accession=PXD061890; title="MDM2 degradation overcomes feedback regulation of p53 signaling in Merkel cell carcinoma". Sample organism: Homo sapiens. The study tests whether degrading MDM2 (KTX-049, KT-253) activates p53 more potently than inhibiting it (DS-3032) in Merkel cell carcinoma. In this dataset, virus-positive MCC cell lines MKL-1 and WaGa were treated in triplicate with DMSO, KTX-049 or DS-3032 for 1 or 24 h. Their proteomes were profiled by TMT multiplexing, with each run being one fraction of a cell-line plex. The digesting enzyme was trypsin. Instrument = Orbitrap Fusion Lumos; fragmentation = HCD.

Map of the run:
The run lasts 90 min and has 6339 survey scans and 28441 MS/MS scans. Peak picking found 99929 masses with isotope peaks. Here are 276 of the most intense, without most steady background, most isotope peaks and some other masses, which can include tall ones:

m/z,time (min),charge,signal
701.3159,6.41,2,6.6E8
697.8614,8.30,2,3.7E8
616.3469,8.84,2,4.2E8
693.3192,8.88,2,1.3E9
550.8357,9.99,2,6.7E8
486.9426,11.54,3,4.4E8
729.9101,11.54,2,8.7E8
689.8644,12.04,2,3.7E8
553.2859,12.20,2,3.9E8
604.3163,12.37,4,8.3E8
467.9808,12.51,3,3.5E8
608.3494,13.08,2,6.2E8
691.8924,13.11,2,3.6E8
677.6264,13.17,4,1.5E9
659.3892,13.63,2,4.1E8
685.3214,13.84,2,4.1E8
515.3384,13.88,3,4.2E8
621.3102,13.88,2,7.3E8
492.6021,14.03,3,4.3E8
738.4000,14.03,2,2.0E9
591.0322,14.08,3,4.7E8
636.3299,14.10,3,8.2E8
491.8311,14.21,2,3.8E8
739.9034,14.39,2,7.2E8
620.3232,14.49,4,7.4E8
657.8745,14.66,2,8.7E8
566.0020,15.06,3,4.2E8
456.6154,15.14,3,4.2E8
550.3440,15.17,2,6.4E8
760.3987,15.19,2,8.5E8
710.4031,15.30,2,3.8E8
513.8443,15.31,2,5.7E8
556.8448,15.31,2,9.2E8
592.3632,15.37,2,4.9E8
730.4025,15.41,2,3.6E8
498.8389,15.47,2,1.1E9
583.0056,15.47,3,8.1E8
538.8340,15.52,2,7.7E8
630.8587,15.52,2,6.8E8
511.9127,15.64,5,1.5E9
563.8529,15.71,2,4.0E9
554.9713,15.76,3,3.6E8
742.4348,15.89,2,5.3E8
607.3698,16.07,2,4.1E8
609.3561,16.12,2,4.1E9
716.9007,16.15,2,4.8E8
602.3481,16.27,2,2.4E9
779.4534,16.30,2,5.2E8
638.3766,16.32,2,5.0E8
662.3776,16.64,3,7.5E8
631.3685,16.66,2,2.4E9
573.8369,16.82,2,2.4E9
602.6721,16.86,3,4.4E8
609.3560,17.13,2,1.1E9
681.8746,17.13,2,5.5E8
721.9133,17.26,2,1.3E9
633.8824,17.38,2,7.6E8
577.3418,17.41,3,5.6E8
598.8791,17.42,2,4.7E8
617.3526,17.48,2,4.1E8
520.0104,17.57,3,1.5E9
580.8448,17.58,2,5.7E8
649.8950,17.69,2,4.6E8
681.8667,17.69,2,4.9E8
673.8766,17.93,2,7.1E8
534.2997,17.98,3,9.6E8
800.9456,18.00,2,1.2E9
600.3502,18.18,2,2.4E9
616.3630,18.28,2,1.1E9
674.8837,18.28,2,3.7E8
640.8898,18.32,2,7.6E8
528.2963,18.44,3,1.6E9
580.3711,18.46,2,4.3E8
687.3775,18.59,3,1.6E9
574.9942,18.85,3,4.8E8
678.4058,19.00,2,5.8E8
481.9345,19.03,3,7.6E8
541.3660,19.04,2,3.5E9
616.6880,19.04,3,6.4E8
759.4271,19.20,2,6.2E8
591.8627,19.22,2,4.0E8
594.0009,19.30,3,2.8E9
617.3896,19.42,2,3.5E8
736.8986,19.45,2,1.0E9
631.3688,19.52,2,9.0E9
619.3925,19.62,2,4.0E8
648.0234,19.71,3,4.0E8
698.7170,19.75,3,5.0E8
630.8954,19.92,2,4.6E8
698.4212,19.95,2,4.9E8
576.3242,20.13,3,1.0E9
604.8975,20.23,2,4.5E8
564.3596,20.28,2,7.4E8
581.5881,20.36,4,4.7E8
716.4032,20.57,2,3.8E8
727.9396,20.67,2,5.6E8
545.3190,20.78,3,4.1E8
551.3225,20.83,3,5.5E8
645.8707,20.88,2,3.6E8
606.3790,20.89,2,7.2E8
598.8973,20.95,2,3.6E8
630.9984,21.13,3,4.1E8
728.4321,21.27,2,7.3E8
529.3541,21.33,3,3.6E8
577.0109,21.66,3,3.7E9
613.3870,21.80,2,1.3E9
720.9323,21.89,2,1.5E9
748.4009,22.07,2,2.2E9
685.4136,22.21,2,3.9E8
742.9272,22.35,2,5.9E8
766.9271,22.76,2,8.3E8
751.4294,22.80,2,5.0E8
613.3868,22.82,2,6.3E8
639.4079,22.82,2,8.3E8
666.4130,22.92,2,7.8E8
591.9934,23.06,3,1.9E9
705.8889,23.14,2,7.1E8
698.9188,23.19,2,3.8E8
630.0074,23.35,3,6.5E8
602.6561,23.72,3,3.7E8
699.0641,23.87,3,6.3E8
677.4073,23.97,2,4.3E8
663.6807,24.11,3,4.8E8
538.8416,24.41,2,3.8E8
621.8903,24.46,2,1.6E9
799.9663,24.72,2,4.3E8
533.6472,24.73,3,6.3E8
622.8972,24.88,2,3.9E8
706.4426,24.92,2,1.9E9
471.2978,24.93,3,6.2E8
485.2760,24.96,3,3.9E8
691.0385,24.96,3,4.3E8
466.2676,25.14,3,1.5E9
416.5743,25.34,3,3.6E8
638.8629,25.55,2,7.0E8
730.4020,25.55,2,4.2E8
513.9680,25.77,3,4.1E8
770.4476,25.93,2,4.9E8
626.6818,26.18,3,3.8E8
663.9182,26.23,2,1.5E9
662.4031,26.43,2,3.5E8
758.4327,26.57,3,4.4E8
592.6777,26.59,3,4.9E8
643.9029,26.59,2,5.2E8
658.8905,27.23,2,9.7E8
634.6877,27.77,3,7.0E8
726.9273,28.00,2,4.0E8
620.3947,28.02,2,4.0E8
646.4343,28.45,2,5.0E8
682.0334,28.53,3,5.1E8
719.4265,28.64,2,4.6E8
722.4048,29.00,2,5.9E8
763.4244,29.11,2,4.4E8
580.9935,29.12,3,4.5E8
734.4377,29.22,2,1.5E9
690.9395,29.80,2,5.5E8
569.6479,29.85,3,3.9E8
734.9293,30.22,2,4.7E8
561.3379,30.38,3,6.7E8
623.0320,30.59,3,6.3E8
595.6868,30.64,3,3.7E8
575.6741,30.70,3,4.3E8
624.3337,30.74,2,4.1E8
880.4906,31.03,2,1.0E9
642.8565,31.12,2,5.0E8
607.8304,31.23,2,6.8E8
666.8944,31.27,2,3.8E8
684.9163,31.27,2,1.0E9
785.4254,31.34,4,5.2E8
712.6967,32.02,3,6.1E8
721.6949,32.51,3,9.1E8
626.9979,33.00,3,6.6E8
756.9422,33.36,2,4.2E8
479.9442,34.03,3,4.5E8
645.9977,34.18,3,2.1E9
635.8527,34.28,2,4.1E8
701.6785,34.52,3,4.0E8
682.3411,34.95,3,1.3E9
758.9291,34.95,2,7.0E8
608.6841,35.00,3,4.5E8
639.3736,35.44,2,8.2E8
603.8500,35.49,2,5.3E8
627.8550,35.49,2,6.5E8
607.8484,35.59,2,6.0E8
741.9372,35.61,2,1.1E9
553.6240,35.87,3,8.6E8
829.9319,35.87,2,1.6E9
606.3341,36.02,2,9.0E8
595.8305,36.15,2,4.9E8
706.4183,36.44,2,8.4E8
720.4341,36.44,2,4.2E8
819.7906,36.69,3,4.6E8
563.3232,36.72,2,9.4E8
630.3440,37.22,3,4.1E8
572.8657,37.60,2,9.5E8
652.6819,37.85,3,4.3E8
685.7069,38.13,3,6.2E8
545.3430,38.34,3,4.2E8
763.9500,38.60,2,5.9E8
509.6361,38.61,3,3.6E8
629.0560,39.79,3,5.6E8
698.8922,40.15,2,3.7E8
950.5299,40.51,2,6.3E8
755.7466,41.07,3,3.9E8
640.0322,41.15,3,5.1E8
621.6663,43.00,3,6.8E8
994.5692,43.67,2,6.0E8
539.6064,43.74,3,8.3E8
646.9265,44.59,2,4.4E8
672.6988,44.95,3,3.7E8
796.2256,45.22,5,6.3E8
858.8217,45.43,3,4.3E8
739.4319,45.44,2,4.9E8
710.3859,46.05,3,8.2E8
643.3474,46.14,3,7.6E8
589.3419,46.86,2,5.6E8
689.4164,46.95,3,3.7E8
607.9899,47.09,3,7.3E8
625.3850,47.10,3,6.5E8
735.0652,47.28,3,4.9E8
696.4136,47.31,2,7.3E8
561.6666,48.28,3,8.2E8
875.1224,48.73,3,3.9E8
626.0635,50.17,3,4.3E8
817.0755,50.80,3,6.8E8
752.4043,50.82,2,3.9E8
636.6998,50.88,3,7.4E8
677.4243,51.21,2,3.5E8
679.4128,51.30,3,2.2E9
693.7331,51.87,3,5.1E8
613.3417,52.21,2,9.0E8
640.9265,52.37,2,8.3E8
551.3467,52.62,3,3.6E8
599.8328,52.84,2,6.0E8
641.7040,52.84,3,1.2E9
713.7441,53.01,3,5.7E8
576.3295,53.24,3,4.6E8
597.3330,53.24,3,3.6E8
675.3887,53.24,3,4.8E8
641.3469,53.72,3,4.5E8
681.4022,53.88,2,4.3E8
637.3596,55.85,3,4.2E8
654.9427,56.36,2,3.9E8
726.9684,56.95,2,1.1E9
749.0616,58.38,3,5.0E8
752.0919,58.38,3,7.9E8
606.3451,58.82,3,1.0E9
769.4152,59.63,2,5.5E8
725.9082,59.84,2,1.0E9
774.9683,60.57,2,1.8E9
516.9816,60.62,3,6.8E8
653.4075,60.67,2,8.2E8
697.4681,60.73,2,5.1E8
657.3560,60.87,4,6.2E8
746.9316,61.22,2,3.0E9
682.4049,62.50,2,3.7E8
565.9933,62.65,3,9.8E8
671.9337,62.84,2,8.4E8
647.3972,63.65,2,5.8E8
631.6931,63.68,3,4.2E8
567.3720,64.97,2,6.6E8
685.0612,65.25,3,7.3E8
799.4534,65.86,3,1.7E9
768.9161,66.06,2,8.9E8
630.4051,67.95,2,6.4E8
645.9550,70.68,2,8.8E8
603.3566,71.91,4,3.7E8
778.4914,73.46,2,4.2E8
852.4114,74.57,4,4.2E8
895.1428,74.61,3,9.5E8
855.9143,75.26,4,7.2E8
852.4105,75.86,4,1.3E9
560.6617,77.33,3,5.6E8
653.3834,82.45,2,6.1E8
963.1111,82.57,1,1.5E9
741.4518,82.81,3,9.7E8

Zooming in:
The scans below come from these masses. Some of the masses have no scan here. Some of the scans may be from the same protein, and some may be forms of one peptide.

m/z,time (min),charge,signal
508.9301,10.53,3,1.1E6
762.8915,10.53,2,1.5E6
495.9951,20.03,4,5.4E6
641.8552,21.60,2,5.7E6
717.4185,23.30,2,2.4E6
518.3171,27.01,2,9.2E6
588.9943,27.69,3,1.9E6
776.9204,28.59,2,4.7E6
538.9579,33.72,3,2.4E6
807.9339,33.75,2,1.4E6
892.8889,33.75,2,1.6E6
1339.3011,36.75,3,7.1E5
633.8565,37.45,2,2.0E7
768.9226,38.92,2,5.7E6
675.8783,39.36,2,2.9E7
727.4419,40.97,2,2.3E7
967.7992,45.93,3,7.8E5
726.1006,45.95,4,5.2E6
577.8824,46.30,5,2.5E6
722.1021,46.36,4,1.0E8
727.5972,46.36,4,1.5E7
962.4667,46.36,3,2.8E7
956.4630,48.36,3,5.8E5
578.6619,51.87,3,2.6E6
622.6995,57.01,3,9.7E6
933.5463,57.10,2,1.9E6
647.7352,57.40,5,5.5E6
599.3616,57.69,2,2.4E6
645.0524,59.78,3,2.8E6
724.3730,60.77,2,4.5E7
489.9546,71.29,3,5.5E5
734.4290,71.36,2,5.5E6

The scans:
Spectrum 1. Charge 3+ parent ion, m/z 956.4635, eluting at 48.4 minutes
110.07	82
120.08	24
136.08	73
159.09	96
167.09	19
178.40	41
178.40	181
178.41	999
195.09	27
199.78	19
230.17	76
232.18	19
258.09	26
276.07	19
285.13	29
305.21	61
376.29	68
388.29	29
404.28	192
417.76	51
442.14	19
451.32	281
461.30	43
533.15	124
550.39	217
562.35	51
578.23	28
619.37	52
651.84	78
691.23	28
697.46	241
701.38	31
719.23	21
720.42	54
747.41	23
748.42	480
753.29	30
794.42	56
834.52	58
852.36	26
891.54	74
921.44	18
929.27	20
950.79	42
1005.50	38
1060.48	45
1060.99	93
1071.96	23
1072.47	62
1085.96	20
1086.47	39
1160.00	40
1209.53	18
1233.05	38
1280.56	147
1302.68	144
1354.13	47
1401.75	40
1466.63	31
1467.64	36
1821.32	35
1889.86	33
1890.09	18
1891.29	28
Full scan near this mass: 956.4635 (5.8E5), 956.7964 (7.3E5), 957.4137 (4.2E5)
Fragment matches:
Imm-H	110.07
Imm-F	120.08
Imm-W	159.09
internal GH-28	167.09
internal GH	195.09
internal PC[+57.0215]	258.09
internal C[+57.0215]D	276.07
internal HF	285.13
intact tag	305.21
a1	376.29
b1	404.28
y4^2+	417.76
y1	451.32
b2	461.30
internal PC[+57.0215]C[+57.0215]D	533.15
y2	550.39
b3	562.35
b4	619.37
y10^2+	651.84
y3	697.46
y11^2+	701.38
internal PC[+57.0215]C[+57.0215]DW	719.23
a5	720.42
b5	748.42
y12^2+	794.42
y4	834.52
y5	891.54
precursor-17^3+	950.79
b7	1005.50
y16^2+	1060.48
y16^2+ isotope	1060.99
b18^2+	1085.96
b18^2+ isotope	1086.47
b9	1280.56
y10	1302.68
y11	1401.75
b10	1466.63
b10 isotope	1467.64
Interpretation: [+304.2071]-VGTGEPC[+57.0215]C[+57.0215]DWVGD[-18.0106]EGAGHFVK[+304.2071]
Certainty: 50%
Not ruled out: [+304.2071]-VGTGEPC[+57.0215]C[+57.0215]DWVGDE[-18.0106]GAGHFVK[+304.2071], 35%; something unlisted, 15%
The doubt is over which residue is modified.
Protein: 6-phosphogluconate dehydrogenase, decarboxylating (PGD, P52209)

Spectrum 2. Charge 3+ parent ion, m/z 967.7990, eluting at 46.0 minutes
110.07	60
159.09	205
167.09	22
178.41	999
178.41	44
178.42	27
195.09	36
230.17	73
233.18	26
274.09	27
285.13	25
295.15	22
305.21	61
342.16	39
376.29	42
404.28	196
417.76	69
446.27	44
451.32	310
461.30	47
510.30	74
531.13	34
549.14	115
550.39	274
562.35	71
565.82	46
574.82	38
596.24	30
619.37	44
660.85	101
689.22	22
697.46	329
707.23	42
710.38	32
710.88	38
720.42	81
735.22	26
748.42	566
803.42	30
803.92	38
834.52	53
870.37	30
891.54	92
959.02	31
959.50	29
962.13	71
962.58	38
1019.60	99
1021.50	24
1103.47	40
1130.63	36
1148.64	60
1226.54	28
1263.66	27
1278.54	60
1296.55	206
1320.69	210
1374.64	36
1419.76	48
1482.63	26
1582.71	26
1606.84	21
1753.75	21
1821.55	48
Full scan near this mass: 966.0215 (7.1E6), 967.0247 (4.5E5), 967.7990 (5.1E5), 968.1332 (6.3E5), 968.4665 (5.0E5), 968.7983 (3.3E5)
Fragment matches:
Imm-H	110.07
Imm-W	159.09
internal GH-28	167.09
internal GH	195.09
internal P[+15.9949]C[+57.0215]	274.09
internal HF	285.13
intact tag	305.21
internal GHF	342.16
a1	376.29
b1	404.28
y4^2+	417.76
y5^2+	446.27
y1	451.32
b2	461.30
y7^2+	510.30
internal P[+15.9949]C[+57.0215]C[+57.0215]D	549.14
y2	550.39
b3	562.35
y8-18^2+	565.82
y8^2+	574.82
b4	619.37
y10^2+	660.85
y3	697.46
y11^2+	710.38
y11^2+ isotope	710.88
a5	720.42
internal P[+15.9949]C[+57.0215]C[+57.0215]DW	735.22
b5	748.42
y12^2+	803.42
y12^2+ isotope	803.92
y4	834.52
y5	891.54
precursor-17^3+	962.13
y6	962.58
y7	1019.60
b7	1021.50
y8-18	1130.63
y8	1148.64
y9	1263.66
b9-18	1278.54
b9	1296.55
y10	1320.69
y11	1419.76
b10	1482.63
b13	1753.75
Interpretation: [+304.2071]-VGTGEP[+15.9949]C[+57.0215]C[+57.0215]DWVGDEGAGHFVK[+304.2071]
Certainty: 90%
Protein: 6-phosphogluconate dehydrogenase, decarboxylating (PGD, P52209)

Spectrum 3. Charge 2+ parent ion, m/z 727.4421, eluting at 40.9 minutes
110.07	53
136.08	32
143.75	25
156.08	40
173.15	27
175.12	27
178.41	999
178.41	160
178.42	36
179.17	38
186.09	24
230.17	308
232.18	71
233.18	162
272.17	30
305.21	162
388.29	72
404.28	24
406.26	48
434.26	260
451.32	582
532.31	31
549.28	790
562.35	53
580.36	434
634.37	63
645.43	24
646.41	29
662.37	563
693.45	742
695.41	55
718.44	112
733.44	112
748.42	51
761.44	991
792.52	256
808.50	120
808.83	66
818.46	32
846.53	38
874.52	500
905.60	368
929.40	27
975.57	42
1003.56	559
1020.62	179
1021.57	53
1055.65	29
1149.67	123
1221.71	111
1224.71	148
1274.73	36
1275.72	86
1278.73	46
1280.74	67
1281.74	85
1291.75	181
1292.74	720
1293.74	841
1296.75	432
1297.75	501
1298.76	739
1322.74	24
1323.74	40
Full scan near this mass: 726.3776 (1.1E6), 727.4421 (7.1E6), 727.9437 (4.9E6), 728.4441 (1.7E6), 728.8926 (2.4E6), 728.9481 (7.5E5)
Fragment matches:
intact tag	305.21
a1	406.26
b1	434.26
y1	451.32
b2	549.28
y2-18	562.35
y2	580.36
a3	634.37
b3	662.37
y3	693.45
precursor-18^2+	718.44
a4	733.44
b4	761.44
y4	792.52
a5	846.53
b5	874.52
y5	905.60
a6	975.57
b6	1003.56
y6	1020.62
Interpretation: [+304.2071]-EDLVLEK[+304.2071]
Certainty: 99%
Protein: Protein Daple (CCDC88C, Q9P219)

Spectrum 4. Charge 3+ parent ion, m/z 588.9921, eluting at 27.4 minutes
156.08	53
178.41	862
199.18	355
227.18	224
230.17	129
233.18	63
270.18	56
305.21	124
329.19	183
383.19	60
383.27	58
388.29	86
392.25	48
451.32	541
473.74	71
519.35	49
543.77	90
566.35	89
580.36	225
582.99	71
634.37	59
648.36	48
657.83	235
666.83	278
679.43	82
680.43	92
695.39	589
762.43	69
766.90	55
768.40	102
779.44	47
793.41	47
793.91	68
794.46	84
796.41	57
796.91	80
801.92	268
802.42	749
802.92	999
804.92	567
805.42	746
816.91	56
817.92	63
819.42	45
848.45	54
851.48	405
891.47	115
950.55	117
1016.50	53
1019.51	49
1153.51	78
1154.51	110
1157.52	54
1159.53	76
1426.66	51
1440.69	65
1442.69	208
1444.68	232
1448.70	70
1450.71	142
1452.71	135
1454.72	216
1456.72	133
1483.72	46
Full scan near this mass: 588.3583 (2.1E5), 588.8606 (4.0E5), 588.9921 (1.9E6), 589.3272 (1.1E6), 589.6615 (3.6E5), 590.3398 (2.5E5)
Fragment matches:
intact tag	305.21
b1	392.25
y1	451.32
y2	566.35
precursor-18^3+	582.99
b3	648.36
y3	679.43
Interpretation: [+304.2071]-SQQLSSELDK[+304.2071] and a sodium ion in place of a proton (+21.982 Da), position not fixed by the fragments
Certainty: 40%
Not ruled out: something unlisted, 60%
Protein: Protein Daple (CCDC88C, Q9P219), if the peptide is right

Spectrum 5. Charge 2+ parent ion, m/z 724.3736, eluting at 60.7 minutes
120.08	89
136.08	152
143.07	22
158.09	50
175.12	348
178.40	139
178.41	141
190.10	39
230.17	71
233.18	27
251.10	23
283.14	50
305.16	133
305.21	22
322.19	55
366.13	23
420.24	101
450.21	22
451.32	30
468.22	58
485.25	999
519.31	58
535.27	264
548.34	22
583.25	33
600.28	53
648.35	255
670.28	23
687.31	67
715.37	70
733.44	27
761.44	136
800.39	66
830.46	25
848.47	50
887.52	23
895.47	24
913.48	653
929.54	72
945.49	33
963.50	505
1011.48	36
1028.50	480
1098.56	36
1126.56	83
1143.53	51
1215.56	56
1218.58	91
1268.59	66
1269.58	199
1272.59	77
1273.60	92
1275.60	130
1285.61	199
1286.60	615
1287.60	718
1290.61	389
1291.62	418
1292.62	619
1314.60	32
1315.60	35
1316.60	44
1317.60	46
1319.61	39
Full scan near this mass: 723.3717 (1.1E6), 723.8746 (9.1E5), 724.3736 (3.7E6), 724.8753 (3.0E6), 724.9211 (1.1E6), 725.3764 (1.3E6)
Fragment matches:
Imm-F	120.08
Imm-Y	136.08
y1-17	158.09
y1	175.12
y2-17	305.16
intact tag	305.21
y2	322.19
internal SDY	366.13
b1	420.24
y3-17	468.22
y3	485.25
b2	535.27
y4-17	583.25
y4	600.28
b3	648.35
y5-17	670.28
y5	687.31
precursor-18^2+	715.37
a4	733.44
b4	761.44
y6	800.39
b5-18	830.46
b5	848.47
y7-18	895.47
y7	913.48
b6-18	945.49
b6	963.50
y8-17	1011.48
y8	1028.50
a7	1098.56
b7	1126.56
Interpretation: [+304.2071]-DDLLSDYFR
Certainty: 99%
Protein: Protein Daple (CCDC88C, Q9P219)

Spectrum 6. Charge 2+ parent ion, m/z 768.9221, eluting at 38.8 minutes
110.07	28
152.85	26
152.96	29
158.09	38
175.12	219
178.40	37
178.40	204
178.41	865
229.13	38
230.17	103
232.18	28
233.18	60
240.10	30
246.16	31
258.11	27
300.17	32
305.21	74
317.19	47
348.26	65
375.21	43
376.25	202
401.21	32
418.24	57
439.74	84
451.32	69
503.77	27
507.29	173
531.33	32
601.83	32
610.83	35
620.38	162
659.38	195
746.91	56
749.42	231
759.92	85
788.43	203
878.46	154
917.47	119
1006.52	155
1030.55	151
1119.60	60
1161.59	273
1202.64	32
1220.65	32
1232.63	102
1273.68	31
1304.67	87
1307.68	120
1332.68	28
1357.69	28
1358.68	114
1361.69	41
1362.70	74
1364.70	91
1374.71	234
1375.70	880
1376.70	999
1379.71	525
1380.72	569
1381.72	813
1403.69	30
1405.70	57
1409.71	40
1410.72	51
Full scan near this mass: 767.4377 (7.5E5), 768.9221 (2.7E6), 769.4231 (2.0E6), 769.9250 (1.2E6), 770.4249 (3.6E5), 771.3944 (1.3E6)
Fragment matches:
y1-17	158.09
y1	175.12
y2-17	229.13
y2	246.16
y3-17	300.17
intact tag	305.21
y3	317.19
a1	348.26
b1	376.25
y4-17	401.21
y4	418.24
b2	507.29
y5	531.33
b3	620.38
y6	659.38
b4	749.42
precursor-18^2+	759.92
y7	788.43
b5	878.46
y8	917.47
b6	1006.52
y9	1030.55
b7	1119.60
y10	1161.59
b8-18	1202.64
b8	1220.65
b9-18	1273.68
Interpretation: [+304.2071]-AMLEEQLTAAR
Certainty: 99%
Protein: Protein Daple (CCDC88C, Q9P219)

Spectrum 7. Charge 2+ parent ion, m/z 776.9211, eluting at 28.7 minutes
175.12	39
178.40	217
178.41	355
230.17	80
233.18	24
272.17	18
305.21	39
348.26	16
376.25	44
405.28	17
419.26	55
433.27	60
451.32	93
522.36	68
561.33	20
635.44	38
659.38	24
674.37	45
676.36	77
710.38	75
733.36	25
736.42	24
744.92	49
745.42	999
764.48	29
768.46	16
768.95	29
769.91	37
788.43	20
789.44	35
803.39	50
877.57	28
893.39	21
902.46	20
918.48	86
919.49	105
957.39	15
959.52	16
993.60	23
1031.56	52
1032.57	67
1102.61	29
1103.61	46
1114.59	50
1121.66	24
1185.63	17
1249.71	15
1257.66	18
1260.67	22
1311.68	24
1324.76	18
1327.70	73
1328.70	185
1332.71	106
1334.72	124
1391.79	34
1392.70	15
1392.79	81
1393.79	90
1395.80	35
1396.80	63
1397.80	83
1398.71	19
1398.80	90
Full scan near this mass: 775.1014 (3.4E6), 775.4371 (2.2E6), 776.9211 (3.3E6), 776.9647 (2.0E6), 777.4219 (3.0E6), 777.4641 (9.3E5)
Against scan 6, this peptide measures about 16.00 Da heavier. Shared peaks include that scan's b1, y1, y6 and y7.
Fragment matches:
y1	175.12
intact tag	305.21
a1	348.26
b1	376.25
y6	659.38
precursor-64^2+	744.92
y7	788.43
Interpretation: [+304.2071]-AM[+15.9949]LEEQLTAAR
Certainty: 90%
Protein: Protein Daple (CCDC88C, Q9P219)
Likely interfering peptide: [+304.2071]-QQDLEIAK[+304.2071] (2+, m/z 776.96): y1 451.32, y2 522.36, b2 561.33, y3 635.44, b3 676.36, y4 764.48, b4 789.44, y5 877.57, b5 918.48, b6 1031.56, b7 1102.61

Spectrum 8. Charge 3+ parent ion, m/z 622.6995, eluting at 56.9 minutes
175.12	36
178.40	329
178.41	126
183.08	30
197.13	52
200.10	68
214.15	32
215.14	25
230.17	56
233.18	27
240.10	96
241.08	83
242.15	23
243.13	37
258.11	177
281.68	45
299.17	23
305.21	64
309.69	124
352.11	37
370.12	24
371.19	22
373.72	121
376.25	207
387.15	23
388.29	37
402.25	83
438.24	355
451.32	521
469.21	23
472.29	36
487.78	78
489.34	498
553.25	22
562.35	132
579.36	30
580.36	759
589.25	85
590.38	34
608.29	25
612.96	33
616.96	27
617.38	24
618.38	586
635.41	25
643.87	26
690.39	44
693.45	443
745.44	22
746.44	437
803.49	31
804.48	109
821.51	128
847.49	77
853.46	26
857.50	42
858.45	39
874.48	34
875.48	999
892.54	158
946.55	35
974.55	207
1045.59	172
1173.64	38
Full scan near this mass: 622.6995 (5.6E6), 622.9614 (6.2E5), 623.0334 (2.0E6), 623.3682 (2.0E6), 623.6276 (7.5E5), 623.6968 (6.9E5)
Fragment matches:
internal AQ	200.10
internal QL-28	214.15
internal LE-28	215.14
internal EQ-18	240.10
internal QL	242.15
internal LE	243.13
internal EQ	258.11
y2-18^2+	281.68
internal VAQ	299.17
intact tag	305.21
internal LEQ	371.19
b1	376.25
internal EQE	387.15
y4-18^2+	402.25
y1	451.32
b2	489.34
y2-18	562.35
y2	580.36
a3	590.38
b3	618.38
y3	693.45
b4	746.44
y4-18	803.49
y4-17	804.48
y4	821.51
a5	847.49
b5-17	858.45
b5	875.48
y5	892.54
a6	946.55
b6	974.55
b7	1045.59
b8	1173.64
Interpretation: [+304.2071]-ALEQEVAQLEK[+304.2071]
Certainty: 99%
Protein: Protein Daple (CCDC88C, Q9P219)

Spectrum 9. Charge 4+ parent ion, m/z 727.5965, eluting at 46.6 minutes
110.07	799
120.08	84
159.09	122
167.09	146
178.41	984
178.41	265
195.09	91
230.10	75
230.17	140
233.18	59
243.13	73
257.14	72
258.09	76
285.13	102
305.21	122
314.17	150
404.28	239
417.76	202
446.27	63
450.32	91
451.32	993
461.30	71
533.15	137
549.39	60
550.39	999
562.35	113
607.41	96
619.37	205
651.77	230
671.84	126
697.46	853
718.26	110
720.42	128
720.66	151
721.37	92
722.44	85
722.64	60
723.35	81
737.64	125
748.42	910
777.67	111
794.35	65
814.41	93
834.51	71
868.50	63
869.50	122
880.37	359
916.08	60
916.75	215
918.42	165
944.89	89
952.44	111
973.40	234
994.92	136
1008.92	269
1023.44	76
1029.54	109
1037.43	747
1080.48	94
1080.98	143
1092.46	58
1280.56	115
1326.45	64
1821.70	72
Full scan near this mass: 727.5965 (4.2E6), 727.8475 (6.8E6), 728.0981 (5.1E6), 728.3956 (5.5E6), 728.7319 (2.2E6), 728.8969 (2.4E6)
Fragment matches: none
Interpretation: no reliable match

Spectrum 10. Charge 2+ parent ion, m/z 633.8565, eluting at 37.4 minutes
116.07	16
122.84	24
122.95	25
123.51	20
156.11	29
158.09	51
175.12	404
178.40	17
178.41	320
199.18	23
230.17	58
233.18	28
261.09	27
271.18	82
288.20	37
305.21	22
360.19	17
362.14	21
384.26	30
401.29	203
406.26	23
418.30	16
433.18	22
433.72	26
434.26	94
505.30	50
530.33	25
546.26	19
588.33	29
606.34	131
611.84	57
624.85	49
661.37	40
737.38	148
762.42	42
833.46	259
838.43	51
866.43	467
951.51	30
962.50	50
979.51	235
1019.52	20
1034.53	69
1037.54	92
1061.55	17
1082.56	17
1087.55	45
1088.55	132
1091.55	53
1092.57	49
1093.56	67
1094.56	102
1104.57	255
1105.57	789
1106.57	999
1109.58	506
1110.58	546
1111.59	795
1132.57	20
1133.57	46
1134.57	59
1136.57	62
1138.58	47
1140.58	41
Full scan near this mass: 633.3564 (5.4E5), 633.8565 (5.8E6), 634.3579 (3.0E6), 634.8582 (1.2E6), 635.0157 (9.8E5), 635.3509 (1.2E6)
Fragment matches:
y1-17	158.09
y1	175.12
y2-17	271.18
y2	288.20
intact tag	305.21
internal TME	362.14
y3-17	384.26
y3	401.29
a1	406.26
internal ATME	433.18
b1	434.26
b2	505.30
y4	530.33
b3-18	588.33
b3	606.34
precursor-18^2+	624.85
y5	661.37
b4	737.38
y6	762.42
y7	833.46
a5	838.43
b5	866.43
a6	951.51
b6	979.51
Interpretation: [+304.2071]-EATMELLR
Certainty: 99%
Protein: Protein Daple (CCDC88C, Q9P219)

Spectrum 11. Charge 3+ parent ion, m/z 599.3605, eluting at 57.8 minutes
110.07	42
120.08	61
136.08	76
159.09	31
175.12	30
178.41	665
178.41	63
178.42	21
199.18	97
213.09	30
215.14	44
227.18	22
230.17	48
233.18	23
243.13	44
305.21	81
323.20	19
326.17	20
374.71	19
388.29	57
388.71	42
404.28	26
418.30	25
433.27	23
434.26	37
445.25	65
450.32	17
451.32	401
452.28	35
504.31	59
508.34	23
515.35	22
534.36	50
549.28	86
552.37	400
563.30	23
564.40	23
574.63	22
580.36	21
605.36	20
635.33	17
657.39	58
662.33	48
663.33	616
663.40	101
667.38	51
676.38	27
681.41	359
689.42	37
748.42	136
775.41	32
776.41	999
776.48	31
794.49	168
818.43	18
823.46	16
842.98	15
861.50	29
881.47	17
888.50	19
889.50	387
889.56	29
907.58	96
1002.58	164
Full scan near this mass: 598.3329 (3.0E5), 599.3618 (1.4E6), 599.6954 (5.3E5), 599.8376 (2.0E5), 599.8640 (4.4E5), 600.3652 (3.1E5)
Fragment matches:
internal II-28	199.18
internal IE-28	215.14
internal II	227.18
internal IE	243.13
intact tag	305.21
b1	434.26
y1	451.32
y2-18	534.36
b2	549.28
y2	552.37
a3	635.33
b3	663.33
y3-18	663.40
y3	681.41
a4	748.42
b4	776.41
y4-18	776.48
y4	794.49
a5	861.50
b5	889.50
y5-18	889.56
y5	907.58
b6	1002.58
Interpretation: [+304.2071]-EDNIILIETK[+304.2071]
Certainty: 99%
Protein: Protein Daple (CCDC88C, Q9P219)

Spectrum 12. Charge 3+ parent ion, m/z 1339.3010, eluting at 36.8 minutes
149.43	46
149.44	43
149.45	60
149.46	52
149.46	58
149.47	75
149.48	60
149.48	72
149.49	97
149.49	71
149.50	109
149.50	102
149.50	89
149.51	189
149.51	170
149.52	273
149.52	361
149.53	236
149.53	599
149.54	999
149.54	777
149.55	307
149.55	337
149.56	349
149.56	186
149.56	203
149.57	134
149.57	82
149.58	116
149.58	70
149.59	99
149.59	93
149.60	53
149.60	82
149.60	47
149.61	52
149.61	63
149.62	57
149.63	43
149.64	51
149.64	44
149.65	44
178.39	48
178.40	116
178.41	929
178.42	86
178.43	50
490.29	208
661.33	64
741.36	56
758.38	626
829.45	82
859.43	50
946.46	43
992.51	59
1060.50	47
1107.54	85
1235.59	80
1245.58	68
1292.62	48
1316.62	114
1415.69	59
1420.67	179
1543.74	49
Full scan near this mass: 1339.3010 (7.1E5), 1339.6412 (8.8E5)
Fragment matches:
b2	490.29
y5	661.33
y6-17	741.36
y6	758.38
b6	829.45
y7	859.43
y8	946.46
b7	992.51
y9	1060.50
b8	1107.54
b10	1235.59
y11	1245.58
b11	1292.62
y12	1316.62
y13	1415.69
b12	1420.67
y15	1543.74
Interpretation: [+304.2071]-GQPGNAYDGAGQPSAAYLSM[+15.9949]SQGAVANANSTPPPYER as its M+1 isotope
Certainty: 85%
Not ruled out: something unlisted, 15%
Protein: RNA-binding protein 14 (RBM14, Q96PK6)

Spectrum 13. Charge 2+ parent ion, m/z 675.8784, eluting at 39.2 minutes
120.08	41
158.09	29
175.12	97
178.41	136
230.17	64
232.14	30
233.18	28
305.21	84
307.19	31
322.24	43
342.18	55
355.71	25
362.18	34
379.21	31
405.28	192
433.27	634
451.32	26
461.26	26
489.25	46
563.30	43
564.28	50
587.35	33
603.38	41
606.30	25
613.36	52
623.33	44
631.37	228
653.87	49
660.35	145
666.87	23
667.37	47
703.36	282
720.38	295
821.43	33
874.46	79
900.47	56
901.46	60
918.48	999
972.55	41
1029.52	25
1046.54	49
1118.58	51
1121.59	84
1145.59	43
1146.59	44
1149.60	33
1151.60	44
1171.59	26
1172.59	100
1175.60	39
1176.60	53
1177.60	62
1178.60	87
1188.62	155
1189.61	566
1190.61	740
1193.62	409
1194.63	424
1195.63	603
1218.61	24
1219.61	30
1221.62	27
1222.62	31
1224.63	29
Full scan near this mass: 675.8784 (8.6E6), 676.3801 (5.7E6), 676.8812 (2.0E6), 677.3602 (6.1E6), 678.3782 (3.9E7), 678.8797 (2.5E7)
Fragment matches:
Imm-F	120.08
y1-17	158.09
y1	175.12
y2	232.14
intact tag	305.21
internal PPF	342.18
y3-17	362.18
y3	379.21
a1	405.28
b1	433.27
internal PPFF	489.25
a3	603.38
y5-17	606.30
b3-18	613.36
y5	623.33
b3	631.37
precursor-18^2+	666.87
precursor-17^2+	667.37
y6-17	703.36
y6	720.38
y7	821.43
y8-18	900.47
y8-17	901.46
y8	918.48
b6	972.55
Interpretation: [+304.2071]-QPTPPFFGR
Certainty: 99%
Protein: RNA-binding protein 14 (RBM14, Q96PK6)

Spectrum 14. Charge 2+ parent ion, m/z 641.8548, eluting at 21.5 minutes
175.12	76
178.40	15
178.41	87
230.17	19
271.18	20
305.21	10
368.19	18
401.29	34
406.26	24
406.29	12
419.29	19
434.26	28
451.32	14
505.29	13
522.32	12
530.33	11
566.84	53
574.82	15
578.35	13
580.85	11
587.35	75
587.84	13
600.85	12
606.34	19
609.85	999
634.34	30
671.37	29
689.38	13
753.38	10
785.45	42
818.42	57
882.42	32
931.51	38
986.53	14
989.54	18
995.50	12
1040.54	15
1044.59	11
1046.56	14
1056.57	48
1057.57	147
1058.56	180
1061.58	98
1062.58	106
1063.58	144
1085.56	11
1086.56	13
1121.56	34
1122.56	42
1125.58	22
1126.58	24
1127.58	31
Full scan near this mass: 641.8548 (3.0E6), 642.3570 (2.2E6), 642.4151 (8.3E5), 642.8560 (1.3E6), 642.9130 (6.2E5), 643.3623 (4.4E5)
Against scan 10, this peptide measures about 16.00 Da heavier. Recurring here: that scan's b1, b2, b3, y1, y3 and y4. Shifted by that mass: scan 10's b4 to 753.38, b5 to 882.42, b6 to 995.50.
Fragment matches:
y1	175.12
y2-17	271.18
intact tag	305.21
y3	401.29
a1	406.26
b1	434.26
b2	505.29
y4	530.33
a3	578.35
b3	606.34
precursor-64^2+	609.85
b4-64	689.38
b4	753.38
y7-64	785.45
b5-64	818.42
b5	882.42
b6-64	931.51
b6	995.50
b7-64	1044.59
Interpretation: [+304.2071]-EATM[+15.9949]ELLR
Certainty: 90%
Protein: Protein Daple (CCDC88C, Q9P219)

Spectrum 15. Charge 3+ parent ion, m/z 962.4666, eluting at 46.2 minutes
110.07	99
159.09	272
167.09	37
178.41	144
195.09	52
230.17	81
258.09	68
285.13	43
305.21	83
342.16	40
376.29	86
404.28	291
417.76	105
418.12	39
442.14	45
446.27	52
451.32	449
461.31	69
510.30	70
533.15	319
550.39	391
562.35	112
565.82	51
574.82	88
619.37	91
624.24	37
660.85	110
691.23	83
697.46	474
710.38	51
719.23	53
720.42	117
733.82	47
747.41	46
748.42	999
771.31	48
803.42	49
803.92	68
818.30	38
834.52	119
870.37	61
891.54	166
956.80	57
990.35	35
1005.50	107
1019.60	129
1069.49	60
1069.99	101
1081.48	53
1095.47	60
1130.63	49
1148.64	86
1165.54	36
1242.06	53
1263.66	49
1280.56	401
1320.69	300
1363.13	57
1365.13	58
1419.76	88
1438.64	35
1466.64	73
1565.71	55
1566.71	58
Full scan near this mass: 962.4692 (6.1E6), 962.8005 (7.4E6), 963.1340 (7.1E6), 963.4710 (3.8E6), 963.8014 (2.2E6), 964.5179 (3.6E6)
Against scan 2, the neutral mass is about 16.00 Da lighter. Recurring here: scan 2's y8, y8^2+, y9, y10, y10^2+, y11, y11^2+ and y12^2+. Shifted by that mass: that scan's b7 to 1005.50, b9 to 1280.56, b10 to 1466.64.
Fragment matches:
Imm-H	110.07
Imm-W	159.09
internal GH-28	167.09
internal GH	195.09
internal PC[+57.0215]	258.09
internal HF	285.13
intact tag	305.21
internal GHF	342.16
a1	376.29
b1	404.28
y4^2+	417.76
internal PC[+57.0215]C[+57.0215]	418.12
y5^2+	446.27
y1	451.32
b2	461.31
y7^2+	510.30
internal PC[+57.0215]C[+57.0215]D	533.15
y2	550.39
b3	562.35
y8-18^2+	565.82
y8^2+	574.82
b4	619.37
y10^2+	660.85
y3	697.46
y11^2+	710.38
internal PC[+57.0215]C[+57.0215]DW	719.23
a5	720.42
b5	748.42
y12^2+	803.42
y12^2+ isotope	803.92
internal PC[+57.0215]C[+57.0215]DWV	818.30
y4	834.52
y5	891.54
precursor-17^3+	956.80
b7	1005.50
y7	1019.60
y16^2+	1069.49
y16^2+ isotope	1069.99
y8-18	1130.63
y8	1148.64
b8	1165.54
y9	1263.66
b9	1280.56
y10	1320.69
y11	1419.76
a10	1438.64
b10	1466.64
b11	1565.71
b11 isotope	1566.71
Interpretation: [+304.2071]-VGTGEPC[+57.0215]C[+57.0215]DWVGDEGAGHFVK[+304.2071]
Certainty: 99%
Protein: 6-phosphogluconate dehydrogenase, decarboxylating (PGD, P52209)

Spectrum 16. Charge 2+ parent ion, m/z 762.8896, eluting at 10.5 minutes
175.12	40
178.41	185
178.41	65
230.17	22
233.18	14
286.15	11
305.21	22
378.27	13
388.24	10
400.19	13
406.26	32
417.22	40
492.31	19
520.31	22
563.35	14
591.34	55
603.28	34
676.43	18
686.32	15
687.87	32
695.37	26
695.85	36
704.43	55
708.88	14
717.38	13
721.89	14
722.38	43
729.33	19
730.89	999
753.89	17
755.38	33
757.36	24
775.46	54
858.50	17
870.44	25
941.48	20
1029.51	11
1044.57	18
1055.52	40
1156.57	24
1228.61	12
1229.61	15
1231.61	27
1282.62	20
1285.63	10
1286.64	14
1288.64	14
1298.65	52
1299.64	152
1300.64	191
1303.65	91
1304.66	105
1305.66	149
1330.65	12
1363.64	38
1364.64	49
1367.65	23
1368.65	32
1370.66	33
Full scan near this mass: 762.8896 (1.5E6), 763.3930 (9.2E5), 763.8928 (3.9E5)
Fragment matches:
y1	175.12
y2-17	286.15
intact tag	305.21
a1	378.27
y3-17	400.19
b1	406.26
y3	417.22
a2	492.31
b2	520.31
a3	563.35
b3	591.34
y5	603.28
a4	676.43
y6-64	686.32
b4	704.43
precursor-64^2+	730.89
precursor-18^2+	753.89
y7-64	757.36
b5	775.46
b6-64	858.50
y8-64	870.44
y9-64	941.48
b8-64	1044.57
y10-64	1055.52
Interpretation: [+304.2071]-TNALAM[+15.9949]GENQR
Certainty: 90%
Protein: Protein Daple (CCDC88C, Q9P219)

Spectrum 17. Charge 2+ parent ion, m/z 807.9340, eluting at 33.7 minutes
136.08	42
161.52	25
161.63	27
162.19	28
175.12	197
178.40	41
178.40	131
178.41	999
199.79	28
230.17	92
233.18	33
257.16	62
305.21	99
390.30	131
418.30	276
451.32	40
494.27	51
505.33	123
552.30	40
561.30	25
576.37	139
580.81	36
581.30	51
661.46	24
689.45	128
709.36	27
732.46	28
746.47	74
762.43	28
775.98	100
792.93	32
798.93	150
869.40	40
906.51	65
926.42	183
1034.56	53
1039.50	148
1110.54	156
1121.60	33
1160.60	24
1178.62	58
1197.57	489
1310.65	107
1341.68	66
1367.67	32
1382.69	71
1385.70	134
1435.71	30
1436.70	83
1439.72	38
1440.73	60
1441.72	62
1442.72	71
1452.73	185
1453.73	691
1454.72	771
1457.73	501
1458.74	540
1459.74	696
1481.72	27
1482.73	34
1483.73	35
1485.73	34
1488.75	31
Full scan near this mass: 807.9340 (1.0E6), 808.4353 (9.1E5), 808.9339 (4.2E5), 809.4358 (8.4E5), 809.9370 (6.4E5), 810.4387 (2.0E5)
Fragment matches:
Imm-Y	136.08
y1	175.12
y2-17	257.16
intact tag	305.21
a1	390.30
b1	418.30
y4	494.27
b2	505.33
b3	576.37
y5	581.30
a4	661.46
b4	689.45
y6	709.36
b5	746.47
precursor-18^2+	798.93
y7	869.40
b6	906.51
y8	926.42
b7	1034.56
y9	1039.50
y10	1110.54
b8	1121.60
b9-18	1160.60
b9	1178.62
y11	1197.57
b10	1341.68
Interpretation: [+304.2071]-LSALGC[+57.0215]QSGYVR
Certainty: 99%
Protein: KICSTOR complex protein kaptin (KPTN, Q9Y664)

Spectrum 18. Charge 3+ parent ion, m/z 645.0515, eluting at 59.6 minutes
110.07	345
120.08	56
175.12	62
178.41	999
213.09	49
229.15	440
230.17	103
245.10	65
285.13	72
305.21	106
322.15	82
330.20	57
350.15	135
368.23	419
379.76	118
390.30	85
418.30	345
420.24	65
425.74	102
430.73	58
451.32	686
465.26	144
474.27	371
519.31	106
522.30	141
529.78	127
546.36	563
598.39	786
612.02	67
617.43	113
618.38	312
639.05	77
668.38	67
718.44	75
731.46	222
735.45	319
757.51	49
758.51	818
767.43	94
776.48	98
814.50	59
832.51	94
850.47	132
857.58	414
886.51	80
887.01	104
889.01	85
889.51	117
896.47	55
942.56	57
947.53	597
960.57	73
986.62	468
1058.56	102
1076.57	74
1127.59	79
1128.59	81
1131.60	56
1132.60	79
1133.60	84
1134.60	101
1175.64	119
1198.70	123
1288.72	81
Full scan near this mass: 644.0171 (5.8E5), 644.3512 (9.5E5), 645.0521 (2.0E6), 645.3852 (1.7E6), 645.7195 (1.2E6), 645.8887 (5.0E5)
Fragment matches:
Imm-H	110.07
Imm-F	120.08
internal PD	213.09
internal HF	285.13
intact tag	305.21
internal PDH	350.15
y3^2+	368.23
a1	390.30
b1	418.30
y4^2+	425.74
y1	451.32
y5-18^2+	465.26
y5^2+	474.27
y6-18^2+	529.78
b2	546.36
y2	598.39
a3	617.43
precursor-18^3+	639.05
b9^2+	668.38
y3	735.45
b4	758.51
y4	850.47
b5	857.58
y5	947.53
b6	986.62
y6-18	1058.56
y6	1076.57
y7	1175.64
b8	1198.70
y8	1288.72
Interpretation: [+304.2071]-IQVLVEPDHFK[+304.2071]
Certainty: 99%
Protein: Galectin-3 (LGALS3, P17931)

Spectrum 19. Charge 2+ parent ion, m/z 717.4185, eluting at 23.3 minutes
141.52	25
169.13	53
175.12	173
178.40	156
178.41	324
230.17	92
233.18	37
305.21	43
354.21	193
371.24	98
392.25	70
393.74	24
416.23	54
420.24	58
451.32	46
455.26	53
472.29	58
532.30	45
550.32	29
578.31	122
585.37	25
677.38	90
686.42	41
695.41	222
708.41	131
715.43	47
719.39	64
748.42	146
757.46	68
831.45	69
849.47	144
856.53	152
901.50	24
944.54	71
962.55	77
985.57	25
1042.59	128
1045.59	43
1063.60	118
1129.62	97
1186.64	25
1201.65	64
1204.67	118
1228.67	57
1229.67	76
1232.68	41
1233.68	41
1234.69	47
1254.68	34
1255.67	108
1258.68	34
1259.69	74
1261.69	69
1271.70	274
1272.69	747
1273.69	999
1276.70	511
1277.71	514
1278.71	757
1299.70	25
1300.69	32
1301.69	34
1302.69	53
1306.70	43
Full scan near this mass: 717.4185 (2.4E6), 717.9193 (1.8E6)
Fragment matches:
y1	175.12
intact tag	305.21
y3-17	354.21
y3	371.24
b1	392.25
y4-17	455.26
y4	472.29
a3	550.32
b3	578.31
y5	585.37
b4	677.38
y6	686.42
precursor-18^2+	708.41
b5	748.42
y7	757.46
b6-18	831.45
b6	849.47
y8	856.53
b7-18	944.54
b7	962.55
y9	985.57
y10	1042.59
b8-18	1045.59
b8	1063.60
Interpretation: [+304.2071]-SGEVATITPVR
Certainty: 99%
Protein: Protein Daple (CCDC88C, Q9P219)

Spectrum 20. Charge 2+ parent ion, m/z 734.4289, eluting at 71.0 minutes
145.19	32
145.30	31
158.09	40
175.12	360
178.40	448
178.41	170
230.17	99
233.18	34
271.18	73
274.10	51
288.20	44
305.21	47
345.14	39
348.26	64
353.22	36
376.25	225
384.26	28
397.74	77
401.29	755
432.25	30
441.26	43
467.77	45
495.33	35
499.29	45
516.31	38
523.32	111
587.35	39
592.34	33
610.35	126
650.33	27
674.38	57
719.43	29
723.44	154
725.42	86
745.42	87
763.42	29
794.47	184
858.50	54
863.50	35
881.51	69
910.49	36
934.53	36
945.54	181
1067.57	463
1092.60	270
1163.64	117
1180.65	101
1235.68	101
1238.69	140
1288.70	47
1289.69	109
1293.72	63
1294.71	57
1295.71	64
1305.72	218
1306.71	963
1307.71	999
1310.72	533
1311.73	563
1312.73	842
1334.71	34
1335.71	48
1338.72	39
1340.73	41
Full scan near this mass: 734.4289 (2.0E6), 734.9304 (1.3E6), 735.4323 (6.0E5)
Fragment matches:
y1-17	158.09
y1	175.12
y2-17	271.18
internal SAD	274.10
y2	288.20
intact tag	305.21
internal ASAD	345.14
a1	348.26
b1	376.25
y3-17	384.26
y3	401.29
a2	495.33
y4-17	499.29
y4	516.31
b2	523.32
y5	587.35
b3-18	592.34
b3	610.35
y6	674.38
b4	723.44
precursor-18^2+	725.42
y7	745.42
b5	794.47
y8	858.50
b6-18	863.50
b6	881.51
b7-18	934.53
y9	945.54
b8	1067.57
y10	1092.60
b9	1180.65
Interpretation: [+304.2071]-AFSLASADLLR
Certainty: 99%
Protein: Protein Daple (CCDC88C, Q9P219)

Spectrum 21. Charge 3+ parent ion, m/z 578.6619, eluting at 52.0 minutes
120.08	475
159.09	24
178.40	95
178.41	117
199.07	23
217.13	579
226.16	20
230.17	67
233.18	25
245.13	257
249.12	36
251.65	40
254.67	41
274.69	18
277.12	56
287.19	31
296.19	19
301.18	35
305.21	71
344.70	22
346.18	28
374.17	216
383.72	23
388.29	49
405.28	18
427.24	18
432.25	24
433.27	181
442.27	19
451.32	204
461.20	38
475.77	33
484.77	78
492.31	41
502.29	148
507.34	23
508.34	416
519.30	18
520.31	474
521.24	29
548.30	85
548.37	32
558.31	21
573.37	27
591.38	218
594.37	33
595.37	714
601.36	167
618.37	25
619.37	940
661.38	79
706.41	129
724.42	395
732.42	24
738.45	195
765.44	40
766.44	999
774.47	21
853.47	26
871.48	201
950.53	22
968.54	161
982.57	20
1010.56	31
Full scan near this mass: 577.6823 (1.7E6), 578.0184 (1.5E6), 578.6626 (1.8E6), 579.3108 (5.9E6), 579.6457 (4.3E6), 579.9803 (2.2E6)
Fragment matches:
Imm-F	120.08
internal FP-28	217.13
y1^2+	226.16
internal FP	245.13
internal FE-28	249.12
y2^2+	254.67
internal FE	277.12
intact tag	305.21
internal PFE	374.17
a1	405.28
y5-18^2+	427.24
b1	433.27
y1	451.32
internal PFES	461.20
y6-18^2+	475.77
y6^2+	484.77
a2	492.31
b2-18	502.29
y2	508.34
b2	520.31
internal FPFE	521.24
y7^2+	558.31
a3	591.38
y3	595.37
b3-18	601.36
b3	619.37
y4-18	706.41
y4	724.42
a4	738.45
b4	766.44
y5-18	853.47
y5	871.48
y6-18	950.53
y6	968.54
a6	982.57
b6	1010.56
Interpretation: [+304.2071]-QSVFPFESGK[+304.2071]
Certainty: 99%
Protein: Galectin-3 (LGALS3, P17931)

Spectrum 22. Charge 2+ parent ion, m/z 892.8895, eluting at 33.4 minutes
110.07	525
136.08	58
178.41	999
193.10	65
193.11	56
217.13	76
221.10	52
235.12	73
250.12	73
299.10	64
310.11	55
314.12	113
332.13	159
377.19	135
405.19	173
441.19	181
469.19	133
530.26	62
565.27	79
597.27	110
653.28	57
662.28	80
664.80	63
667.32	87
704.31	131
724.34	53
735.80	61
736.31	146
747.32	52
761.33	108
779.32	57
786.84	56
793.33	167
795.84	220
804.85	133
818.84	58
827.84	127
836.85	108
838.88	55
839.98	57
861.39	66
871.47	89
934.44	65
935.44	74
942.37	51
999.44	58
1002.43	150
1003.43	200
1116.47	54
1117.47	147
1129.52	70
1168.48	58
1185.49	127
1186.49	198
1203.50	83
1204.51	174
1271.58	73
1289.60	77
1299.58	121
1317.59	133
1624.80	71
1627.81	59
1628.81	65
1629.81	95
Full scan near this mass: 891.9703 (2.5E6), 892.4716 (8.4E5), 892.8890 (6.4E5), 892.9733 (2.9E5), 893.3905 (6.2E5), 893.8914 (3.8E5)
Fragment matches: none
Interpretation: no reliable match

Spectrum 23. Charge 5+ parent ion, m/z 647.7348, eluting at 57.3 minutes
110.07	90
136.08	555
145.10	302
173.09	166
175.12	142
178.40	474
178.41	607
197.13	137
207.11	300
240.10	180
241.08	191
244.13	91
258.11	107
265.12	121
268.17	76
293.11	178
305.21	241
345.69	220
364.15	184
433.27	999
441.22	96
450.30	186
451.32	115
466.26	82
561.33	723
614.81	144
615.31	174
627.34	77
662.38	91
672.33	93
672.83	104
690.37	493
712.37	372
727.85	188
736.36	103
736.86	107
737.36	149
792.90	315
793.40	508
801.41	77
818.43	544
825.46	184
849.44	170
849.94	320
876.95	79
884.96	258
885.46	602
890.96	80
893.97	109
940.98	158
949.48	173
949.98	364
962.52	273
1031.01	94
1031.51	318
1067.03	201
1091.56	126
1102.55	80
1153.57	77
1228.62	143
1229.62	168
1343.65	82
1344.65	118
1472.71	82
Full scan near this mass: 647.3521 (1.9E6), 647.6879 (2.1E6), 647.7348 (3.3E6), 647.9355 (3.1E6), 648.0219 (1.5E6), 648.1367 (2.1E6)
Fragment matches:
Imm-H	110.07
Imm-Y	136.08
internal TA-28	145.10
internal TA	173.09
y1	175.12
internal QE-18	240.10
internal TAA	244.13
internal QE	258.11
internal YE-28	265.12
internal YE	293.11
intact tag	305.21
internal AYE	364.15
b1	433.27
y3	441.22
b2	561.33
y10^2+	614.81
y10^2+ isotope	615.31
a3	662.38
y11^2+	672.33
y11^2+ isotope	672.83
b3	690.37
y6	712.37
y12-17^2+	727.85
y12^2+	736.36
y12^2+ isotope	736.86
y12^2+ 2nd isotope	737.36
y13^2+	792.90
y13^2+ isotope	793.40
b4-17	801.41
b4	818.43
y7	825.46
y14^2+	849.44
y14^2+ isotope	849.94
y15^2+	884.96
y16^2+	949.48
y16^2+ isotope	949.98
y8	962.52
y17^2+	1031.01
y9	1091.56
y10	1228.62
y10 isotope	1229.62
y11	1343.65
y11 isotope	1344.65
Interpretation: [+304.2071]-QQEQLTAAYEALLQDHEHLGTLHER
Certainty: 99%
Protein: Protein Daple (CCDC88C, Q9P219)

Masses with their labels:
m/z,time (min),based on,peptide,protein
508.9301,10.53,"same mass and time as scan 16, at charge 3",[+304.2071]-TNALAM[+15.9949]GENQR,CCDC88C
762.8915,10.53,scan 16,[+304.2071]-TNALAM[+15.9949]GENQR,CCDC88C
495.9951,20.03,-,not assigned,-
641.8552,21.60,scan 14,[+304.2071]-EATM[+15.9949]ELLR,CCDC88C
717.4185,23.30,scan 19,[+304.2071]-SGEVATITPVR,CCDC88C
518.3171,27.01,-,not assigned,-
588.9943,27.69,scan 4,"[+304.2071]-SQQLSSELDK[+304.2071], carrying a sodium ion in place of a proton (+21.982 Da) at an undetermined site (only a guess)","CCDC88C, if the peptide is right"
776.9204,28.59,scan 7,[+304.2071]-AM[+15.9949]LEEQLTAAR,CCDC88C
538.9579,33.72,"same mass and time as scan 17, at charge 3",[+304.2071]-LSALGC[+57.0215]QSGYVR,KPTN
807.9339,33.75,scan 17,[+304.2071]-LSALGC[+57.0215]QSGYVR,KPTN
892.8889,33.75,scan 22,not assigned,-
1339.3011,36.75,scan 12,[+304.2071]-GQPGNAYDGAGQPSAAYLSM[+15.9949]SQGAVANANSTPPPYER as its M+1 isotope,RBM14
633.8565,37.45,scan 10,[+304.2071]-EATMELLR,CCDC88C
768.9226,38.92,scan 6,[+304.2071]-AMLEEQLTAAR,CCDC88C
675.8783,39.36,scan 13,[+304.2071]-QPTPPFFGR,RBM14
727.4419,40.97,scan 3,[+304.2071]-EDLVLEK[+304.2071],CCDC88C
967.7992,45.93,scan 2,[+304.2071]-VGTGEP[+15.9949]C[+57.0215]C[+57.0215]DWVGDEGAGHFVK[+304.2071],PGD
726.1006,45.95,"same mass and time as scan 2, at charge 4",[+304.2071]-VGTGEP[+15.9949]C[+57.0215]C[+57.0215]DWVGDEGAGHFVK[+304.2071],PGD
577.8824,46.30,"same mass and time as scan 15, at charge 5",[+304.2071]-VGTGEPC[+57.0215]C[+57.0215]DWVGDEGAGHFVK[+304.2071],PGD
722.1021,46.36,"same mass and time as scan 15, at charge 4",[+304.2071]-VGTGEPC[+57.0215]C[+57.0215]DWVGDEGAGHFVK[+304.2071],PGD
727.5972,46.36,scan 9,not assigned,-
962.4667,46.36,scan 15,[+304.2071]-VGTGEPC[+57.0215]C[+57.0215]DWVGDEGAGHFVK[+304.2071],PGD
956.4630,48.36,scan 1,[+304.2071]-VGTGEPC[+57.0215]C[+57.0215]DWVGD[-18.0106]EGAGHFVK[+304.2071] (site uncertain),PGD
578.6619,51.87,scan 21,[+304.2071]-QSVFPFESGK[+304.2071],LGALS3
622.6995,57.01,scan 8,[+304.2071]-ALEQEVAQLEK[+304.2071],CCDC88C
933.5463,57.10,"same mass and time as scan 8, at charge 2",[+304.2071]-ALEQEVAQLEK[+304.2071],CCDC88C
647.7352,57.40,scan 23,[+304.2071]-QQEQLTAAYEALLQDHEHLGTLHER,CCDC88C
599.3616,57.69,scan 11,[+304.2071]-EDNIILIETK[+304.2071],CCDC88C
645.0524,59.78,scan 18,[+304.2071]-IQVLVEPDHFK[+304.2071],LGALS3
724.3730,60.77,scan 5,[+304.2071]-DDLLSDYFR,CCDC88C
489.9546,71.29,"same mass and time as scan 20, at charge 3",[+304.2071]-AFSLASADLLR,CCDC88C
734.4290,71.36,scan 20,[+304.2071]-AFSLASADLLR,CCDC88C

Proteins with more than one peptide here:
- Scans 3, 5, 6, 7, 8, 10, 11, 14, 16, 19, 20 and 23: 10 peptides of Protein Daple (CCDC88C, Q9P219). These scans cover residues 354-374, 822-832, 912-918, 1047-1054, 1156-1180, 1243-1253, 1693-1701, 1804-1814 and 1947-1957 of its 2028 residues. Scan 4 may belong here too.
- Scans 12 and 13: 2 peptides of RNA-binding protein 14 (RBM14, Q96PK6). These scans cover residues 204-212 and 542-578 of its 669 residues.
- Scans 18 and 21: 2 peptides of Galectin-3 (LGALS3, P17931). These scans cover residues 187-196 and 200-210 of its 250 residues.